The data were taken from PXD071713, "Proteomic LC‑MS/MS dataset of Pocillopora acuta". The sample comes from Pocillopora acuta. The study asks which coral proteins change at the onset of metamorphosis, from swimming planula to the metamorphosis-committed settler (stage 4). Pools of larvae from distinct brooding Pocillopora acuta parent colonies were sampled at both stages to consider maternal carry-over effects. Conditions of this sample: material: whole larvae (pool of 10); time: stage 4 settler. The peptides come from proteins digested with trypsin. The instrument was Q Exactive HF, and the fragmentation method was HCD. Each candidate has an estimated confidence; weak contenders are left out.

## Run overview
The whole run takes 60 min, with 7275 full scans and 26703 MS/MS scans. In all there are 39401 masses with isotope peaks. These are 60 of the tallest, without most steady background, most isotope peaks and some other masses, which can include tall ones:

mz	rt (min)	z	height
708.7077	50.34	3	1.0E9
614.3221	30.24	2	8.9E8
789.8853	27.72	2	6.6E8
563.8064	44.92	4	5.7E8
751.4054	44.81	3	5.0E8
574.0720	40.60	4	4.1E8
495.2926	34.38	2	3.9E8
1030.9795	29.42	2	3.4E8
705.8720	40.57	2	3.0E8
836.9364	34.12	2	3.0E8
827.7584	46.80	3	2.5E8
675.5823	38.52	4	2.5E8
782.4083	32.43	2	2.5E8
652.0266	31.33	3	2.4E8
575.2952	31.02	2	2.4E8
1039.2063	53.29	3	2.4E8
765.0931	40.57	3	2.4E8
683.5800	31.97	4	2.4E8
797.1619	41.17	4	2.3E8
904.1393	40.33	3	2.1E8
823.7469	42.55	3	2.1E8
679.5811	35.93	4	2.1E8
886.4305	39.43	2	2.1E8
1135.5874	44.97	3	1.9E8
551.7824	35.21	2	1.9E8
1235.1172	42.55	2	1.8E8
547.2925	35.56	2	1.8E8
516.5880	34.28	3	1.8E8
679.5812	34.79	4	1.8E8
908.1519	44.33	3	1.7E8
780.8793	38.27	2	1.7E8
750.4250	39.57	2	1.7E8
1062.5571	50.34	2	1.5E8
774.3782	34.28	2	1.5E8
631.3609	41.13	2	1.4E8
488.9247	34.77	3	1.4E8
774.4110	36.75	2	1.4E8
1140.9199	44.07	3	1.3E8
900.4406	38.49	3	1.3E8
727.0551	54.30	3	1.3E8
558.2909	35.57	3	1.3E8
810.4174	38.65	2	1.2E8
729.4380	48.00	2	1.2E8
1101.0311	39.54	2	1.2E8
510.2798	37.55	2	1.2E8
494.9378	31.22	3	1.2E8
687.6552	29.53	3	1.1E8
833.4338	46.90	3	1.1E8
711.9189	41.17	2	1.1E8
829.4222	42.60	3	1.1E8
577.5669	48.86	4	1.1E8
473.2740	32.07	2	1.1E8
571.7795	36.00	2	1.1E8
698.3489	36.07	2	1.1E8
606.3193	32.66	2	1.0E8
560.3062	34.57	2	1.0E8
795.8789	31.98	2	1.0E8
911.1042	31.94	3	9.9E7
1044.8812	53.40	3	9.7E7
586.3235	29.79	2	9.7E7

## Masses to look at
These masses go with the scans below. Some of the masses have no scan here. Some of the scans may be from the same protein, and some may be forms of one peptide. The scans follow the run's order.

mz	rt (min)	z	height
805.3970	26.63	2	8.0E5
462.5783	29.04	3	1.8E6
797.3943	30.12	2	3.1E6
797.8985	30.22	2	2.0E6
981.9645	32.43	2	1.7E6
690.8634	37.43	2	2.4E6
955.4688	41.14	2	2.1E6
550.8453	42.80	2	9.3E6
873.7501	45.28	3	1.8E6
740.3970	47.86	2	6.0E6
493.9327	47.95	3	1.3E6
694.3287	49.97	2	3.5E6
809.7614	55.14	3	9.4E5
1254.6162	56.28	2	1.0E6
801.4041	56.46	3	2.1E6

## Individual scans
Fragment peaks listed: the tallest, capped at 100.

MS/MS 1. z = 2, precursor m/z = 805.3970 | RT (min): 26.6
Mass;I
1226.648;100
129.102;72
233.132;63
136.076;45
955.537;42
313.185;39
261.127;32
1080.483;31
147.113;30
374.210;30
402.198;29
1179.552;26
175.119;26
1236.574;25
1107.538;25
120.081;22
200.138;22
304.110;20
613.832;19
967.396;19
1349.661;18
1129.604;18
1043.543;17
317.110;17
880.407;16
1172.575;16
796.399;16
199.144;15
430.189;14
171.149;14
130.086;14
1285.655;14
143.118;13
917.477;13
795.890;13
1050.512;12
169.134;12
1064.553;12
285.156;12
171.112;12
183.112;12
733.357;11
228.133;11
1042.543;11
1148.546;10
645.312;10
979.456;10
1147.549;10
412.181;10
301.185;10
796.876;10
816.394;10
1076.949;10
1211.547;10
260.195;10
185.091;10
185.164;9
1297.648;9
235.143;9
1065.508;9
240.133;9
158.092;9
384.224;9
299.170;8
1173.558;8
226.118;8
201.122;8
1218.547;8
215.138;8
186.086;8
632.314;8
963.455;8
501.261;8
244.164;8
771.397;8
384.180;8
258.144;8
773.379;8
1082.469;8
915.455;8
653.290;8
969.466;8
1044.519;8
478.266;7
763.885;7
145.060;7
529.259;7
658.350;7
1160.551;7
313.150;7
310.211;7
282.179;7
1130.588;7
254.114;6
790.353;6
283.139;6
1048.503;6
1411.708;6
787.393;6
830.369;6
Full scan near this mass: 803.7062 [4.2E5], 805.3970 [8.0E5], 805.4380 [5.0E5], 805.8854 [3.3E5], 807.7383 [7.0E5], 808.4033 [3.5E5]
Hits:
1. M(ox)IIEGAVM(ox)TGDEAIK, confident, 99%
Source protein: Sortilin-related receptor (PMEA_00004050, A0AAU9WHT0, Pocillopora meandrina)
Peak identities:
mz,ion
129.102,y1-H2O
130.086,y1-NH3
147.113,y1
228.133,internal-GAV
233.132,a2
260.195,y2
261.127,b2
310.211,b3-CH4SO
374.210,b3
796.876,p-NH3^2
880.407,y8
1050.512,y10
1107.538,y11
1172.575,y12-CH4SO
1236.574,y12
1285.655,y13-CH4SO
1349.661,y13

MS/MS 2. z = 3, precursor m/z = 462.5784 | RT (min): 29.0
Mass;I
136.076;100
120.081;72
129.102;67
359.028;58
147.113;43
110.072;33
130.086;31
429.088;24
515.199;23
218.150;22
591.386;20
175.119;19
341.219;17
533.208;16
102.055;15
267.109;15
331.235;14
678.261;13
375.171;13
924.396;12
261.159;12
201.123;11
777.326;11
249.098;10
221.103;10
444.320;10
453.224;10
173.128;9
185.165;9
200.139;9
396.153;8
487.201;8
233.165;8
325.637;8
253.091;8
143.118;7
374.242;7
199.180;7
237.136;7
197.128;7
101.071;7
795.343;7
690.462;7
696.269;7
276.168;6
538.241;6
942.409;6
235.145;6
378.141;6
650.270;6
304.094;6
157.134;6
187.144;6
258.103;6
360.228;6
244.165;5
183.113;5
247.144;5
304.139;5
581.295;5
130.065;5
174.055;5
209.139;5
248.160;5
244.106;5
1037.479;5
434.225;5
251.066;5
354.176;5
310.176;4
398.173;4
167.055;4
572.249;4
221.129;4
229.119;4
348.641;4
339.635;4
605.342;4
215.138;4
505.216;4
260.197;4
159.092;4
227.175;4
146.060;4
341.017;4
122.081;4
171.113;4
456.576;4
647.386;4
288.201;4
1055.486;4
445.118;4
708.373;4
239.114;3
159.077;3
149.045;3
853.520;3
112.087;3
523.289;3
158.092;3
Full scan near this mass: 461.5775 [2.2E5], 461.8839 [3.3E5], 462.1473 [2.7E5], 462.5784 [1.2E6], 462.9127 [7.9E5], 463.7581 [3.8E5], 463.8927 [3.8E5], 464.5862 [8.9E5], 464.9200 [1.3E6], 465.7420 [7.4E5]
Hits:
1. EHEHYVFLLAK, confident, 99%
Source protein: Sortilin-related receptor (PMEA_00004050, A0AAU9WHT0, Pocillopora meandrina)
Peak identities:
mz,ion
102.055,a1
110.072,H immonium
120.081,F immonium
129.102,y1-H2O
130.086,y1-NH3
136.076,Y immonium
147.113,y1
199.180,internal-LL-CO
200.139,y2-H2O
201.123,y2-NH3
218.150,y2
227.175,internal-LL
233.165,internal-FL-CO
239.114,a2
247.144,internal-VF
249.098,b2-H2O
258.103,b4-H2O^2
261.159,internal-FL
267.109,b2
331.235,y3
339.635,b5-H2O^2
348.641,b5^2
360.228,internal-VFL
374.242,internal-FLL
378.141,b3-H2O
396.153,b3
398.173,b6^2
444.320,y4
456.576,p-H2O^3
505.216,a4
515.199,b4-H2O
523.289,internal-YVFL
533.208,b4
591.386,y5
678.261,b5-H2O
690.462,y6
696.269,b5
777.326,b6-H2O
795.343,b6
853.520,y7
924.396,b7-H2O
942.409,b7
1037.479,b8-H2O
1055.486,b8

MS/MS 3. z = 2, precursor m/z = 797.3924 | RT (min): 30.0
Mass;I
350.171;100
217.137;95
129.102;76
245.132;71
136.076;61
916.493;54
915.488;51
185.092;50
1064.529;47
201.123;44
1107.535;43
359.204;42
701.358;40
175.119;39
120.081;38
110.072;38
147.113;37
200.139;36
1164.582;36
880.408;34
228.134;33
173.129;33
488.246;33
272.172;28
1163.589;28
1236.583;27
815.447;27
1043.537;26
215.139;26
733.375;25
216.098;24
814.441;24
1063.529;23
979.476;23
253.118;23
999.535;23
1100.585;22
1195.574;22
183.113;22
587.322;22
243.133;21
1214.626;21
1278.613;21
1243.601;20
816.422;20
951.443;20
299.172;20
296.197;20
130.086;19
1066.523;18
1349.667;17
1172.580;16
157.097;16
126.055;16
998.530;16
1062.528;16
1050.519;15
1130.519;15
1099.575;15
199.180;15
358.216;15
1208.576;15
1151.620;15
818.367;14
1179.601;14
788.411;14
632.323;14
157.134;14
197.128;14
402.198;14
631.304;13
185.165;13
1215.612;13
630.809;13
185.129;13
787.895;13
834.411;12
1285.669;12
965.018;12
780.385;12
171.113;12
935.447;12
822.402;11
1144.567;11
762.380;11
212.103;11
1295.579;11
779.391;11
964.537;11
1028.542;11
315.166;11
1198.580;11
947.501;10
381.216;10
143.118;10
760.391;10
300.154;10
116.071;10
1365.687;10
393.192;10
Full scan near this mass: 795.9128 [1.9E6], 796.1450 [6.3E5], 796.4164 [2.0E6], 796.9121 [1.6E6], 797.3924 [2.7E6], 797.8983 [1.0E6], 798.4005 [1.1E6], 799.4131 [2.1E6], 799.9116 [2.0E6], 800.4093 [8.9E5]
Relative to scan 1, the neutral mass is about 16.01 Da lighter. The peaks in common include that scan's y1, y8, y10, y11, y12 and y13.
Hits:
1. MIIEGAVM(ox)TGDEAIK, probable, 90%
Source protein: Sortilin-related receptor (PMEA_00004050, A0AAU9WHT0, Pocillopora meandrina)
Peak identities:
mz,ion
129.102,y1-H2O
130.086,y1-NH3
147.113,y1
217.137,a2
245.132,b2
358.216,b3
632.323,y6
733.375,y7
880.408,y8
979.476,y9
1043.537,y11-CH4SO
1050.519,y10
1107.535,y11
1172.580,y12-CH4SO
1236.583,y12
1285.669,y13-CH4SO
1349.667,y13

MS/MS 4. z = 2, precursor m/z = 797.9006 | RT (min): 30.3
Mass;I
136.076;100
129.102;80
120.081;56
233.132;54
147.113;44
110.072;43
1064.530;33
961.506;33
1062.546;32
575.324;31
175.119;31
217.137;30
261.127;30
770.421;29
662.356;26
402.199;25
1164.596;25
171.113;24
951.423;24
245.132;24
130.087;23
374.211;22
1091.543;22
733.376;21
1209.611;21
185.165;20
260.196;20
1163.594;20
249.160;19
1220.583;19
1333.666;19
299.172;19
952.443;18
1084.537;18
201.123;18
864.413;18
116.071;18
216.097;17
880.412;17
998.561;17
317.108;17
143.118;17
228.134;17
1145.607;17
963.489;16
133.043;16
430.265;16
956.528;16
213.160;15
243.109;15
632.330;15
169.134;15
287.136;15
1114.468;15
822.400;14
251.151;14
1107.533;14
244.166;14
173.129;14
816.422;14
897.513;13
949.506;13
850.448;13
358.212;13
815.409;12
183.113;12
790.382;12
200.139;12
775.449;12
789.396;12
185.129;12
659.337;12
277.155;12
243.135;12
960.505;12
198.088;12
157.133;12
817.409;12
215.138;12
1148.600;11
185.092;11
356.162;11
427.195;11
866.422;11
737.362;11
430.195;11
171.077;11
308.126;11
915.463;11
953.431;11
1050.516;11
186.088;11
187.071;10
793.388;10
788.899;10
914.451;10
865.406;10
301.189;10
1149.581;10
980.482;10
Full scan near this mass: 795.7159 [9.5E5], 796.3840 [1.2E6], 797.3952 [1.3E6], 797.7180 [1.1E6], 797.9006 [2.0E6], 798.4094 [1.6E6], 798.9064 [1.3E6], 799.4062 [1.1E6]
Hits:
1. M(ox)IIEGAVMTGDEAIK picked at isotope +1, confident, 99%
Source protein: Sortilin-related receptor (PMEA_00004050, A0AAU9WHT0, Pocillopora meandrina)
Peak identities:
mz,ion
129.102,y1-H2O
130.087,y1-NH3
147.113,y1
233.132,a2
260.196,y2
261.127,b2
374.211,b3
632.330,y6
733.376,y7
864.413,y8
963.489,y9
1091.543,y11
1220.583,y12
1333.666,y13

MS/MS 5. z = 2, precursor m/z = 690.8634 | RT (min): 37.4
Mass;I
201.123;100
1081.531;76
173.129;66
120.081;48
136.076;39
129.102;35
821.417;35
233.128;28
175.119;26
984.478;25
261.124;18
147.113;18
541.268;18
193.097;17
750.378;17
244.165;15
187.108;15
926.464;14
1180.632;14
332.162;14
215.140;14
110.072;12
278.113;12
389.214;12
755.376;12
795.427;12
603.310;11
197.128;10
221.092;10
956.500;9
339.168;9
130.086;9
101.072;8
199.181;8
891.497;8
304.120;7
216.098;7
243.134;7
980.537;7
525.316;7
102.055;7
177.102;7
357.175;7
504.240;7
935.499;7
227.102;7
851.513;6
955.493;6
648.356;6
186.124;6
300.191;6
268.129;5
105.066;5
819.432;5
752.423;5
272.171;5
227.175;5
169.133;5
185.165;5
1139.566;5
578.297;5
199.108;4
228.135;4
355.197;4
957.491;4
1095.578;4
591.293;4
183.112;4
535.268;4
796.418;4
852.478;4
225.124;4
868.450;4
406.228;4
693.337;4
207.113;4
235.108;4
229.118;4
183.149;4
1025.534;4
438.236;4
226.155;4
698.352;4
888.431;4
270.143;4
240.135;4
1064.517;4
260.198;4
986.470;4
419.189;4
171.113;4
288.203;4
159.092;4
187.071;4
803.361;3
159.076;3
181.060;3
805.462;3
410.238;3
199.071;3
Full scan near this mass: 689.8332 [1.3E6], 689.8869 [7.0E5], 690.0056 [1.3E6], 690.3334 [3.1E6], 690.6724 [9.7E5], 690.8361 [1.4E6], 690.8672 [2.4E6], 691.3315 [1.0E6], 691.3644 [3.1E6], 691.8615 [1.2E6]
Hits:
1. TVVPYAFVDVDR, confident, 99%
Source protein: Sortilin-related receptor (PMEA_00004050, A0AAU9WHT0, Pocillopora meandrina)
Peak identities:
mz,ion
120.081,F immonium
136.076,Y immonium
169.133,internal-VP-CO
173.129,a2
175.119,y1
183.112,b2-H2O
197.128,internal-VP
201.123,b2
207.113,internal-YA-CO
233.128,internal-PY-CO
235.108,internal-YA
261.124,internal-PY
300.191,b3
332.162,internal-PYA
389.214,y3
504.240,y4
541.268,y9^2
578.297,internal-PYAFV
603.310,y5
750.378,y6
821.417,y7
984.478,y8
1081.531,y9
Probably mixed in: GYGFSLGGSM(ox)FIK (2+), giving y1 147.113, b2 221.092, y2 260.198, b3 278.113, y6 698.352, y7 755.376, y9 955.493

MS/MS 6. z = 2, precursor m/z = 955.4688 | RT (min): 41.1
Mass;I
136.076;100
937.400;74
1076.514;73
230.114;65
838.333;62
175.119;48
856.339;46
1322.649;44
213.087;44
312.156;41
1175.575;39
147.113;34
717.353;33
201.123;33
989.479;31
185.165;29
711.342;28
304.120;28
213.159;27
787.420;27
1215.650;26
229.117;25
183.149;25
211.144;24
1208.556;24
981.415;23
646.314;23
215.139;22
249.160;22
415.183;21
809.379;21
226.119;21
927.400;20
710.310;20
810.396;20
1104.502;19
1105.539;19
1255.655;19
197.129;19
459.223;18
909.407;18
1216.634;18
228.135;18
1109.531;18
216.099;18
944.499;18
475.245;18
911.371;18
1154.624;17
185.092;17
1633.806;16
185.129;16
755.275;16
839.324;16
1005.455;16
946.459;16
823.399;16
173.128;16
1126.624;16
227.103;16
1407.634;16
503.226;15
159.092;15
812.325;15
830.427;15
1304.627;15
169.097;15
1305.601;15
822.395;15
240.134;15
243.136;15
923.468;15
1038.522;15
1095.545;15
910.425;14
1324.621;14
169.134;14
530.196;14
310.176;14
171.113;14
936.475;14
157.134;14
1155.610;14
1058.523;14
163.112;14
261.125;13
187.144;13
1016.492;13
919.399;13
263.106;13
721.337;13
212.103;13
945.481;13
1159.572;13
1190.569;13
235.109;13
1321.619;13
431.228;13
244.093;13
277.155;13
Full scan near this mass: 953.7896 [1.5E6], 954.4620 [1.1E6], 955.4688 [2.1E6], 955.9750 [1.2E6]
Hits:
1. IYPDVFVSSDGGVVWNR, probable, 90%
Source protein: Sortilin-related receptor (PMEA_00004050, A0AAU9WHT0, Pocillopora meandrina)
Peak identities:
mz,ion
136.076,Y immonium
159.092,W immonium
175.119,y1
249.160,a2
277.155,b2
312.156,internal-PDV
459.223,internal-PDVF
475.245,y3
717.353,b6-H2O
787.420,y7
946.459,p-H2O^2
989.479,y9
1076.514,y10
1175.575,y11
1304.627,y12-H2O
1322.649,y12
1633.806,y15

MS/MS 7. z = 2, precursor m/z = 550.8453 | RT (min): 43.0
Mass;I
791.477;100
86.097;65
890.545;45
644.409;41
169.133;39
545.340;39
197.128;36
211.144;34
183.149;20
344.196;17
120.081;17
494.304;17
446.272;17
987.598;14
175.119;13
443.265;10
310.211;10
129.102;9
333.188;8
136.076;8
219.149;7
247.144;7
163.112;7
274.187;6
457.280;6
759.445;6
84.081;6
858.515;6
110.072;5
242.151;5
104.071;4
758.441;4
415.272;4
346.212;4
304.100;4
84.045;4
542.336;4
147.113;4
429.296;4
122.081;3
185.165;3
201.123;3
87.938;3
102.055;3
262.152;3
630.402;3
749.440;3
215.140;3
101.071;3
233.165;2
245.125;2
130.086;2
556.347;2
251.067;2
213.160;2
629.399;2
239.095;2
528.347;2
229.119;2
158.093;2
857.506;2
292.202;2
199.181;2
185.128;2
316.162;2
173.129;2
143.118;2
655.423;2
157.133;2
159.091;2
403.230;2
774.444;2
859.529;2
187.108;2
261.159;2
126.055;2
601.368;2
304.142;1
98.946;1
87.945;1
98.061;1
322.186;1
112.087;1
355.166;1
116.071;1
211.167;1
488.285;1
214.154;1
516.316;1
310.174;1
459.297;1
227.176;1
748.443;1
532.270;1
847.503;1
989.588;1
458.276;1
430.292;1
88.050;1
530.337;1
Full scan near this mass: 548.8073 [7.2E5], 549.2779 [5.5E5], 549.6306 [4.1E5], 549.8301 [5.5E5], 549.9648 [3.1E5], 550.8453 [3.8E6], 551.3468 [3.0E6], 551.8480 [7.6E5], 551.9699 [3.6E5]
Hits:
1. LPVFVVLASR, confident, 99%
Source protein: Sortilin-related receptor (PMEA_00004050, A0AAU9WHT0, Pocillopora meandrina)
Peak identities:
mz,ion
86.097,L/I immonium
112.087,R-NH3 immonium
120.081,F immonium
157.133,internal-LA-CO
158.093,y1-NH3
169.133,internal-PV-CO
175.119,y1
183.149,a2
185.128,internal-LA
185.165,internal-VL-CO
197.128,internal-PV
211.144,b2
213.160,internal-VL
219.149,internal-VF-CO
245.125,y2-NH3
247.144,internal-VF
262.152,y2
292.202,b3-H2O
310.211,b3
316.162,y3-NH3
333.188,y3
344.196,internal-PVF
346.212,internal-VFV
443.265,internal-PVFV
446.272,y4
457.280,b4
459.297,internal-FVVL
494.304,y9^2
542.336,p-NH3^2
545.340,y5
556.347,b5
644.409,y6
655.423,b6
774.444,y7-NH3
791.477,y7
890.545,y8
987.598,y9
Probably mixed in: GAIVELLLDR (2+), giving b3 242.151, y3 403.230, y4 516.316, y5 629.399, y6 758.441, y7 857.506

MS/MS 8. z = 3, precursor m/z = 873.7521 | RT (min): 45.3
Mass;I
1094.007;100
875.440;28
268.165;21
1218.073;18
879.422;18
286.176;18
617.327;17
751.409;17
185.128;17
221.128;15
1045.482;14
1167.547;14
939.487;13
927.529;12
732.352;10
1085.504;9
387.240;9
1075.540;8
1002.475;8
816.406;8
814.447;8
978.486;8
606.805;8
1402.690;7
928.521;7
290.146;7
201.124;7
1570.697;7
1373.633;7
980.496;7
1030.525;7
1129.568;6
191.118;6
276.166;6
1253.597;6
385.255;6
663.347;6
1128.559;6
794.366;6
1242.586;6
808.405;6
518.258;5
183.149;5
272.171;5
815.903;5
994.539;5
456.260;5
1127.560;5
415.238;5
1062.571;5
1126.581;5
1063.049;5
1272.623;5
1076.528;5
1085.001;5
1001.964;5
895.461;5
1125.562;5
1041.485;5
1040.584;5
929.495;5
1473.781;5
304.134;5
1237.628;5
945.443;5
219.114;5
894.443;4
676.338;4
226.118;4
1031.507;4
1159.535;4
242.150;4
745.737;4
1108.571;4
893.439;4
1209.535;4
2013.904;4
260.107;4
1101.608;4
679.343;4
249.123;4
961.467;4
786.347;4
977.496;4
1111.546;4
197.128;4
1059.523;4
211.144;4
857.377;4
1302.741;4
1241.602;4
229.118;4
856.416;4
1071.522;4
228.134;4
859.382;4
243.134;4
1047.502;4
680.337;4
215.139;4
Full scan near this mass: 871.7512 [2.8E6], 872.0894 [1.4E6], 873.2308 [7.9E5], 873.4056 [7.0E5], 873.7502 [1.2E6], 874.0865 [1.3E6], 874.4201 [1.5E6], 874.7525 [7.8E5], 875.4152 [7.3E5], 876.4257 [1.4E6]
Hits:
1. LATFPSNEESRDFFVFDVVEDR, confident, 99%
Source protein: Sortilin-related receptor (PMEA_00004050, A0AAU9WHT0, Pocillopora meandrina)
Peak identities:
mz,ion
185.128,b2
201.124,internal-VE-CO
221.128,internal-TF-CO
229.118,internal-VE
249.123,internal-TF
268.165,b3-H2O
286.176,b3
290.146,y2
415.238,b4-H2O
518.258,y4
617.327,b6
732.352,y6
815.903,y13^2
816.406,y13^2 iso1
879.422,y7
961.467,y8-NH3
978.486,y8
1001.964,b17^2
1045.482,y17^2
1085.001,y18-H2O^2
1085.504,y18-NH3^2
1094.007,y18^2
1125.562,y9
1167.547,y19^2
1209.535,y20-NH3^2
1218.073,y20^2
1253.597,y21^2
1272.623,y10

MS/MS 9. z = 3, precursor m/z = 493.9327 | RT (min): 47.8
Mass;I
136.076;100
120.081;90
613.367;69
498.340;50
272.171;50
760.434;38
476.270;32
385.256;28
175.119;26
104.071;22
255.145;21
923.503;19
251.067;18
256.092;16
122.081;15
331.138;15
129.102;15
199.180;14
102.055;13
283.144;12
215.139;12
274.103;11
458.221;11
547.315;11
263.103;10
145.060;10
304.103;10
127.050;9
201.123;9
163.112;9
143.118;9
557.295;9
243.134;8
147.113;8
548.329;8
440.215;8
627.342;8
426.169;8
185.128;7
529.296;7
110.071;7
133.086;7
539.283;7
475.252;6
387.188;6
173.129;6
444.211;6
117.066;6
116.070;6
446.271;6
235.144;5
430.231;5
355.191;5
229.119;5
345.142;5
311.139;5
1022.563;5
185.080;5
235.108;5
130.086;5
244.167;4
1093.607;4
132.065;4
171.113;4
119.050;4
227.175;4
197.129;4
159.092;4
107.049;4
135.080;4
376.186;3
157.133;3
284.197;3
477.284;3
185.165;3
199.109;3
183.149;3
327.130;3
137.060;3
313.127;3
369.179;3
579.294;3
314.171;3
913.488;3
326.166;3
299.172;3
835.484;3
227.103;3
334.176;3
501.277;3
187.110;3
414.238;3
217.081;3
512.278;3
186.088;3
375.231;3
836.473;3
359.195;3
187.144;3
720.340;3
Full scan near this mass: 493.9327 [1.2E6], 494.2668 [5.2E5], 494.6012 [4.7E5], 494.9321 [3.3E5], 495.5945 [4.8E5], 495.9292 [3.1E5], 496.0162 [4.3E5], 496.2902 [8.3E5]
Hits:
1. GSEIAVYFDLIPR, confident, 99%
Source protein: Sortilin-related receptor (PMEA_00004050, A0AAU9WHT0, Pocillopora meandrina)
Peak identities:
mz,ion
102.055,E immonium
117.066,a2
120.081,F immonium
127.050,b2-H2O
136.076,Y immonium
143.118,internal-AV-CO
145.060,b2
157.133,internal-IA-CO
171.113,internal-AV
175.119,y1
185.128,internal-IA
199.180,internal-LI-CO
201.123,internal-DL-CO
215.139,internal-EI-CO
217.081,internal-SE
227.175,internal-LI
229.119,internal-DL
235.108,internal-FD-CO
243.134,internal-EI
255.145,y2-NH3
256.092,b3-H2O
263.103,internal-FD
272.171,y2
274.103,b3
283.144,internal-YF-CO
284.197,internal-IAV
311.139,internal-YF
314.171,internal-EIA
334.176,internal-AVY
359.195,a4
369.179,b4-H2O
376.186,internal-FDL
385.256,y3
387.188,b4
426.169,internal-YFD
430.231,a5
440.215,b5-H2O
458.221,b5
498.340,y4
529.296,a6
539.283,b6-H2O
557.295,b6
613.367,y5
760.434,y6
923.503,y7
1022.563,y8
1093.607,y9

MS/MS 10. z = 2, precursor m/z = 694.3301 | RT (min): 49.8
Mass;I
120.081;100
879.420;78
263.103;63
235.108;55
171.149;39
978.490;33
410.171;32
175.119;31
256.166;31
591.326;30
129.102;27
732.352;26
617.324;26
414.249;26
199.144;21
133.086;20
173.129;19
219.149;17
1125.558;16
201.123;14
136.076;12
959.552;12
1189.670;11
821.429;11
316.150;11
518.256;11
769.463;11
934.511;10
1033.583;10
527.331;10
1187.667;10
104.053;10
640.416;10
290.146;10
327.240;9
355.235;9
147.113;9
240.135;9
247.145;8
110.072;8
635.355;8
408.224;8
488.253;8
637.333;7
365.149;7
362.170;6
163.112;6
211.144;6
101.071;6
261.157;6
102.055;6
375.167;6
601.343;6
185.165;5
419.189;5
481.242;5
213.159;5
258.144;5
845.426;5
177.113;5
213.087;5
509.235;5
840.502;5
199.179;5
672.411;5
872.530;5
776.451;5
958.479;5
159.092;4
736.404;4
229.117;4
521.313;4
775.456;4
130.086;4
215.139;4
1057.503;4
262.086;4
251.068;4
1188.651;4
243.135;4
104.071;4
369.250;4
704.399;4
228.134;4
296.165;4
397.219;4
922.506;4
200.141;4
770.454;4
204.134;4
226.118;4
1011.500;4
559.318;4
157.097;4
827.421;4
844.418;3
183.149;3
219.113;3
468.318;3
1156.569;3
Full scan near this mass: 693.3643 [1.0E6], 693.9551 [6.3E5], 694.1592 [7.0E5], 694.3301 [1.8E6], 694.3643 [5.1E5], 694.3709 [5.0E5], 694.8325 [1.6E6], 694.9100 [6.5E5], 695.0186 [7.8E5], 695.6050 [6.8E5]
Relative to scan 8, the neutral mass is about 1231.59 Da lighter. Recurring here: scan 8's y2, y4, y6, y7, y8 and y9.
Hits:
1. DFFVFDVVEDR, confident, 99%
Source protein: Sortilin-related receptor (PMEA_00004050, A0AAU9WHT0, Pocillopora meandrina)
Peak identities:
mz,ion
102.055,E immonium
120.081,F immonium
171.149,internal-VV-CO
175.119,y1
199.144,internal-VV
201.123,internal-VE-CO
219.149,internal-FV-CO
229.117,internal-VE
235.108,a2
247.145,internal-FV
263.103,b2
290.146,y2
362.170,internal-VFD
410.171,b3
419.189,y3
481.242,a4
509.235,b4
518.256,y4
617.324,y5
732.352,y6
879.420,y7
978.490,y8
1125.558,y9

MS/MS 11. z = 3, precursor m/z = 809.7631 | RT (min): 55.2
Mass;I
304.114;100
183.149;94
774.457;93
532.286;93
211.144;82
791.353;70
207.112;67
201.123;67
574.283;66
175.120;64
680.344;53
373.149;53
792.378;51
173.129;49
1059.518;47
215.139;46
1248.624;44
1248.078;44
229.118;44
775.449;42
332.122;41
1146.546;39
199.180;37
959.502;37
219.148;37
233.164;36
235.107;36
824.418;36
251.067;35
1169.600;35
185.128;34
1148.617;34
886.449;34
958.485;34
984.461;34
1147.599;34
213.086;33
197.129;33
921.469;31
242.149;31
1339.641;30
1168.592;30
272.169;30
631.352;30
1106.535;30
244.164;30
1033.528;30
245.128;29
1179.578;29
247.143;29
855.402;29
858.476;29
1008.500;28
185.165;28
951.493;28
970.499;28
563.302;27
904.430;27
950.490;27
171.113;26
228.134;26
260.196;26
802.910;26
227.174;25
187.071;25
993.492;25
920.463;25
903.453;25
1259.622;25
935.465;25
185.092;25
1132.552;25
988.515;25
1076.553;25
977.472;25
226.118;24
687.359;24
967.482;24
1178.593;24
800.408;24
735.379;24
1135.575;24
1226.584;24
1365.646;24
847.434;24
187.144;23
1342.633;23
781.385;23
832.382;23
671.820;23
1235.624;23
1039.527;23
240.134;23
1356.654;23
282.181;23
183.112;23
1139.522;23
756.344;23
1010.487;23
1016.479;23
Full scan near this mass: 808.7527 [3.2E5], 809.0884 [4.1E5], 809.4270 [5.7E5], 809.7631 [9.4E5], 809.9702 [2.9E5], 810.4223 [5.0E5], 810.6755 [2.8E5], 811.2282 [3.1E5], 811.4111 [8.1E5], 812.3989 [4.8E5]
Hits: no confident match

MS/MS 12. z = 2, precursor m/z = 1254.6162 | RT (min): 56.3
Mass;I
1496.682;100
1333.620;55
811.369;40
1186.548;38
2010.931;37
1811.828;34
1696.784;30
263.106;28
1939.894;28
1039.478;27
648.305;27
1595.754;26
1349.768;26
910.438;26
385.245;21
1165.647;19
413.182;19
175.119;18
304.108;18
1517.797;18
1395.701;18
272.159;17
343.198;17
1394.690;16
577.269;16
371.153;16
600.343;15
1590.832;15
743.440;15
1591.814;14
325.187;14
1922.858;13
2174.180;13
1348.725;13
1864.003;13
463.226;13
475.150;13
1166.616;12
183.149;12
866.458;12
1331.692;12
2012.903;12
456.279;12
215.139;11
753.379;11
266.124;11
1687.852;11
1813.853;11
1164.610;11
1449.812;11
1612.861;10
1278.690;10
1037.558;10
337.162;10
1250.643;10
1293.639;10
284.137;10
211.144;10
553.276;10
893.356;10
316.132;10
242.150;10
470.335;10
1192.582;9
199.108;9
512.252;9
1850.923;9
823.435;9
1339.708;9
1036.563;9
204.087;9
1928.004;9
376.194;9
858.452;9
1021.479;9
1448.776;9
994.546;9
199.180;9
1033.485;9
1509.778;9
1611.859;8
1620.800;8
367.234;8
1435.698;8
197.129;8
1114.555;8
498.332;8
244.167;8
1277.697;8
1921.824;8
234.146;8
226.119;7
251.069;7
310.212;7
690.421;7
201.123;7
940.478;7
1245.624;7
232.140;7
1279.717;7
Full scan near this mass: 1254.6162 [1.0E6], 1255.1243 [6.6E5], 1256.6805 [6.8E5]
Hits:
1. LLTGLAQDTVYFFEVYANSGSGR, probable, 90%
Source protein: Sortilin-related receptor (PMEA_00004050, A0AAU9WHT0, Pocillopora meandrina)
Peak identities:
mz,ion
175.119,y1
197.129,internal-LT-H2O
199.180,a2
201.123,internal-TV
215.139,internal-LT
232.140,y2
242.150,internal-GLA
272.159,internal-LTG
310.212,b3-H2O
343.198,internal-TGLA
367.234,b4-H2O
376.194,y4
385.245,b4
463.226,y5
470.335,a5
498.332,b5
577.269,y6
648.305,y7
811.369,y8
910.438,y9
994.546,b10-H2O
1021.479,y10-H2O
1039.478,y10
1186.548,y11
1245.624,p-H2O^2
1333.620,y12
1496.682,y13
1595.754,y14
1696.784,y15
1811.828,y16
1922.858,y17-NH3
1939.894,y17
2010.931,y18

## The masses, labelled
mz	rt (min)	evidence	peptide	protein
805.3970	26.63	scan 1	M(ox)IIEGAVM(ox)TGDEAIK	Sortilin-related receptor (A0AAU9WHT0)
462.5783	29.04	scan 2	EHEHYVFLLAK	Sortilin-related receptor (A0AAU9WHT0)
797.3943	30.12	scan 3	MIIEGAVM(ox)TGDEAIK	Sortilin-related receptor (A0AAU9WHT0)
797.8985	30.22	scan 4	M(ox)IIEGAVMTGDEAIK picked at isotope +1	Sortilin-related receptor (A0AAU9WHT0)
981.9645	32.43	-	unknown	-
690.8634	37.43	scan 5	TVVPYAFVDVDR	Sortilin-related receptor (A0AAU9WHT0)
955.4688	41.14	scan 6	IYPDVFVSSDGGVVWNR	Sortilin-related receptor (A0AAU9WHT0)
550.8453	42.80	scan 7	LPVFVVLASR	Sortilin-related receptor (A0AAU9WHT0)
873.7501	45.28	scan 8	LATFPSNEESRDFFVFDVVEDR	Sortilin-related receptor (A0AAU9WHT0)
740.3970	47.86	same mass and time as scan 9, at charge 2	GSEIAVYFDLIPR	Sortilin-related receptor (A0AAU9WHT0)
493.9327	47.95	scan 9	GSEIAVYFDLIPR	Sortilin-related receptor (A0AAU9WHT0)
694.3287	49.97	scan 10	DFFVFDVVEDR	Sortilin-related receptor (A0AAU9WHT0)
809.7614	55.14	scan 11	unknown	-
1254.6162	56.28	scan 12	LLTGLAQDTVYFFEVYANSGSGR	Sortilin-related receptor (A0AAU9WHT0)
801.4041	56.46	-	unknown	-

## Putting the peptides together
- Scans 1, 2, 3, 4, 5, 6, 7, 8, 9, 10 and 12: 9 peptides of Sortilin-related receptor (PMEA_00004050, A0AAU9WHT0, Pocillopora meandrina). These scans cover residues 480-490, 704-725, 772-783, 882-898, 961-970, 1455-1477, 1797-1811 and 1841-1853 of its 2007 residues.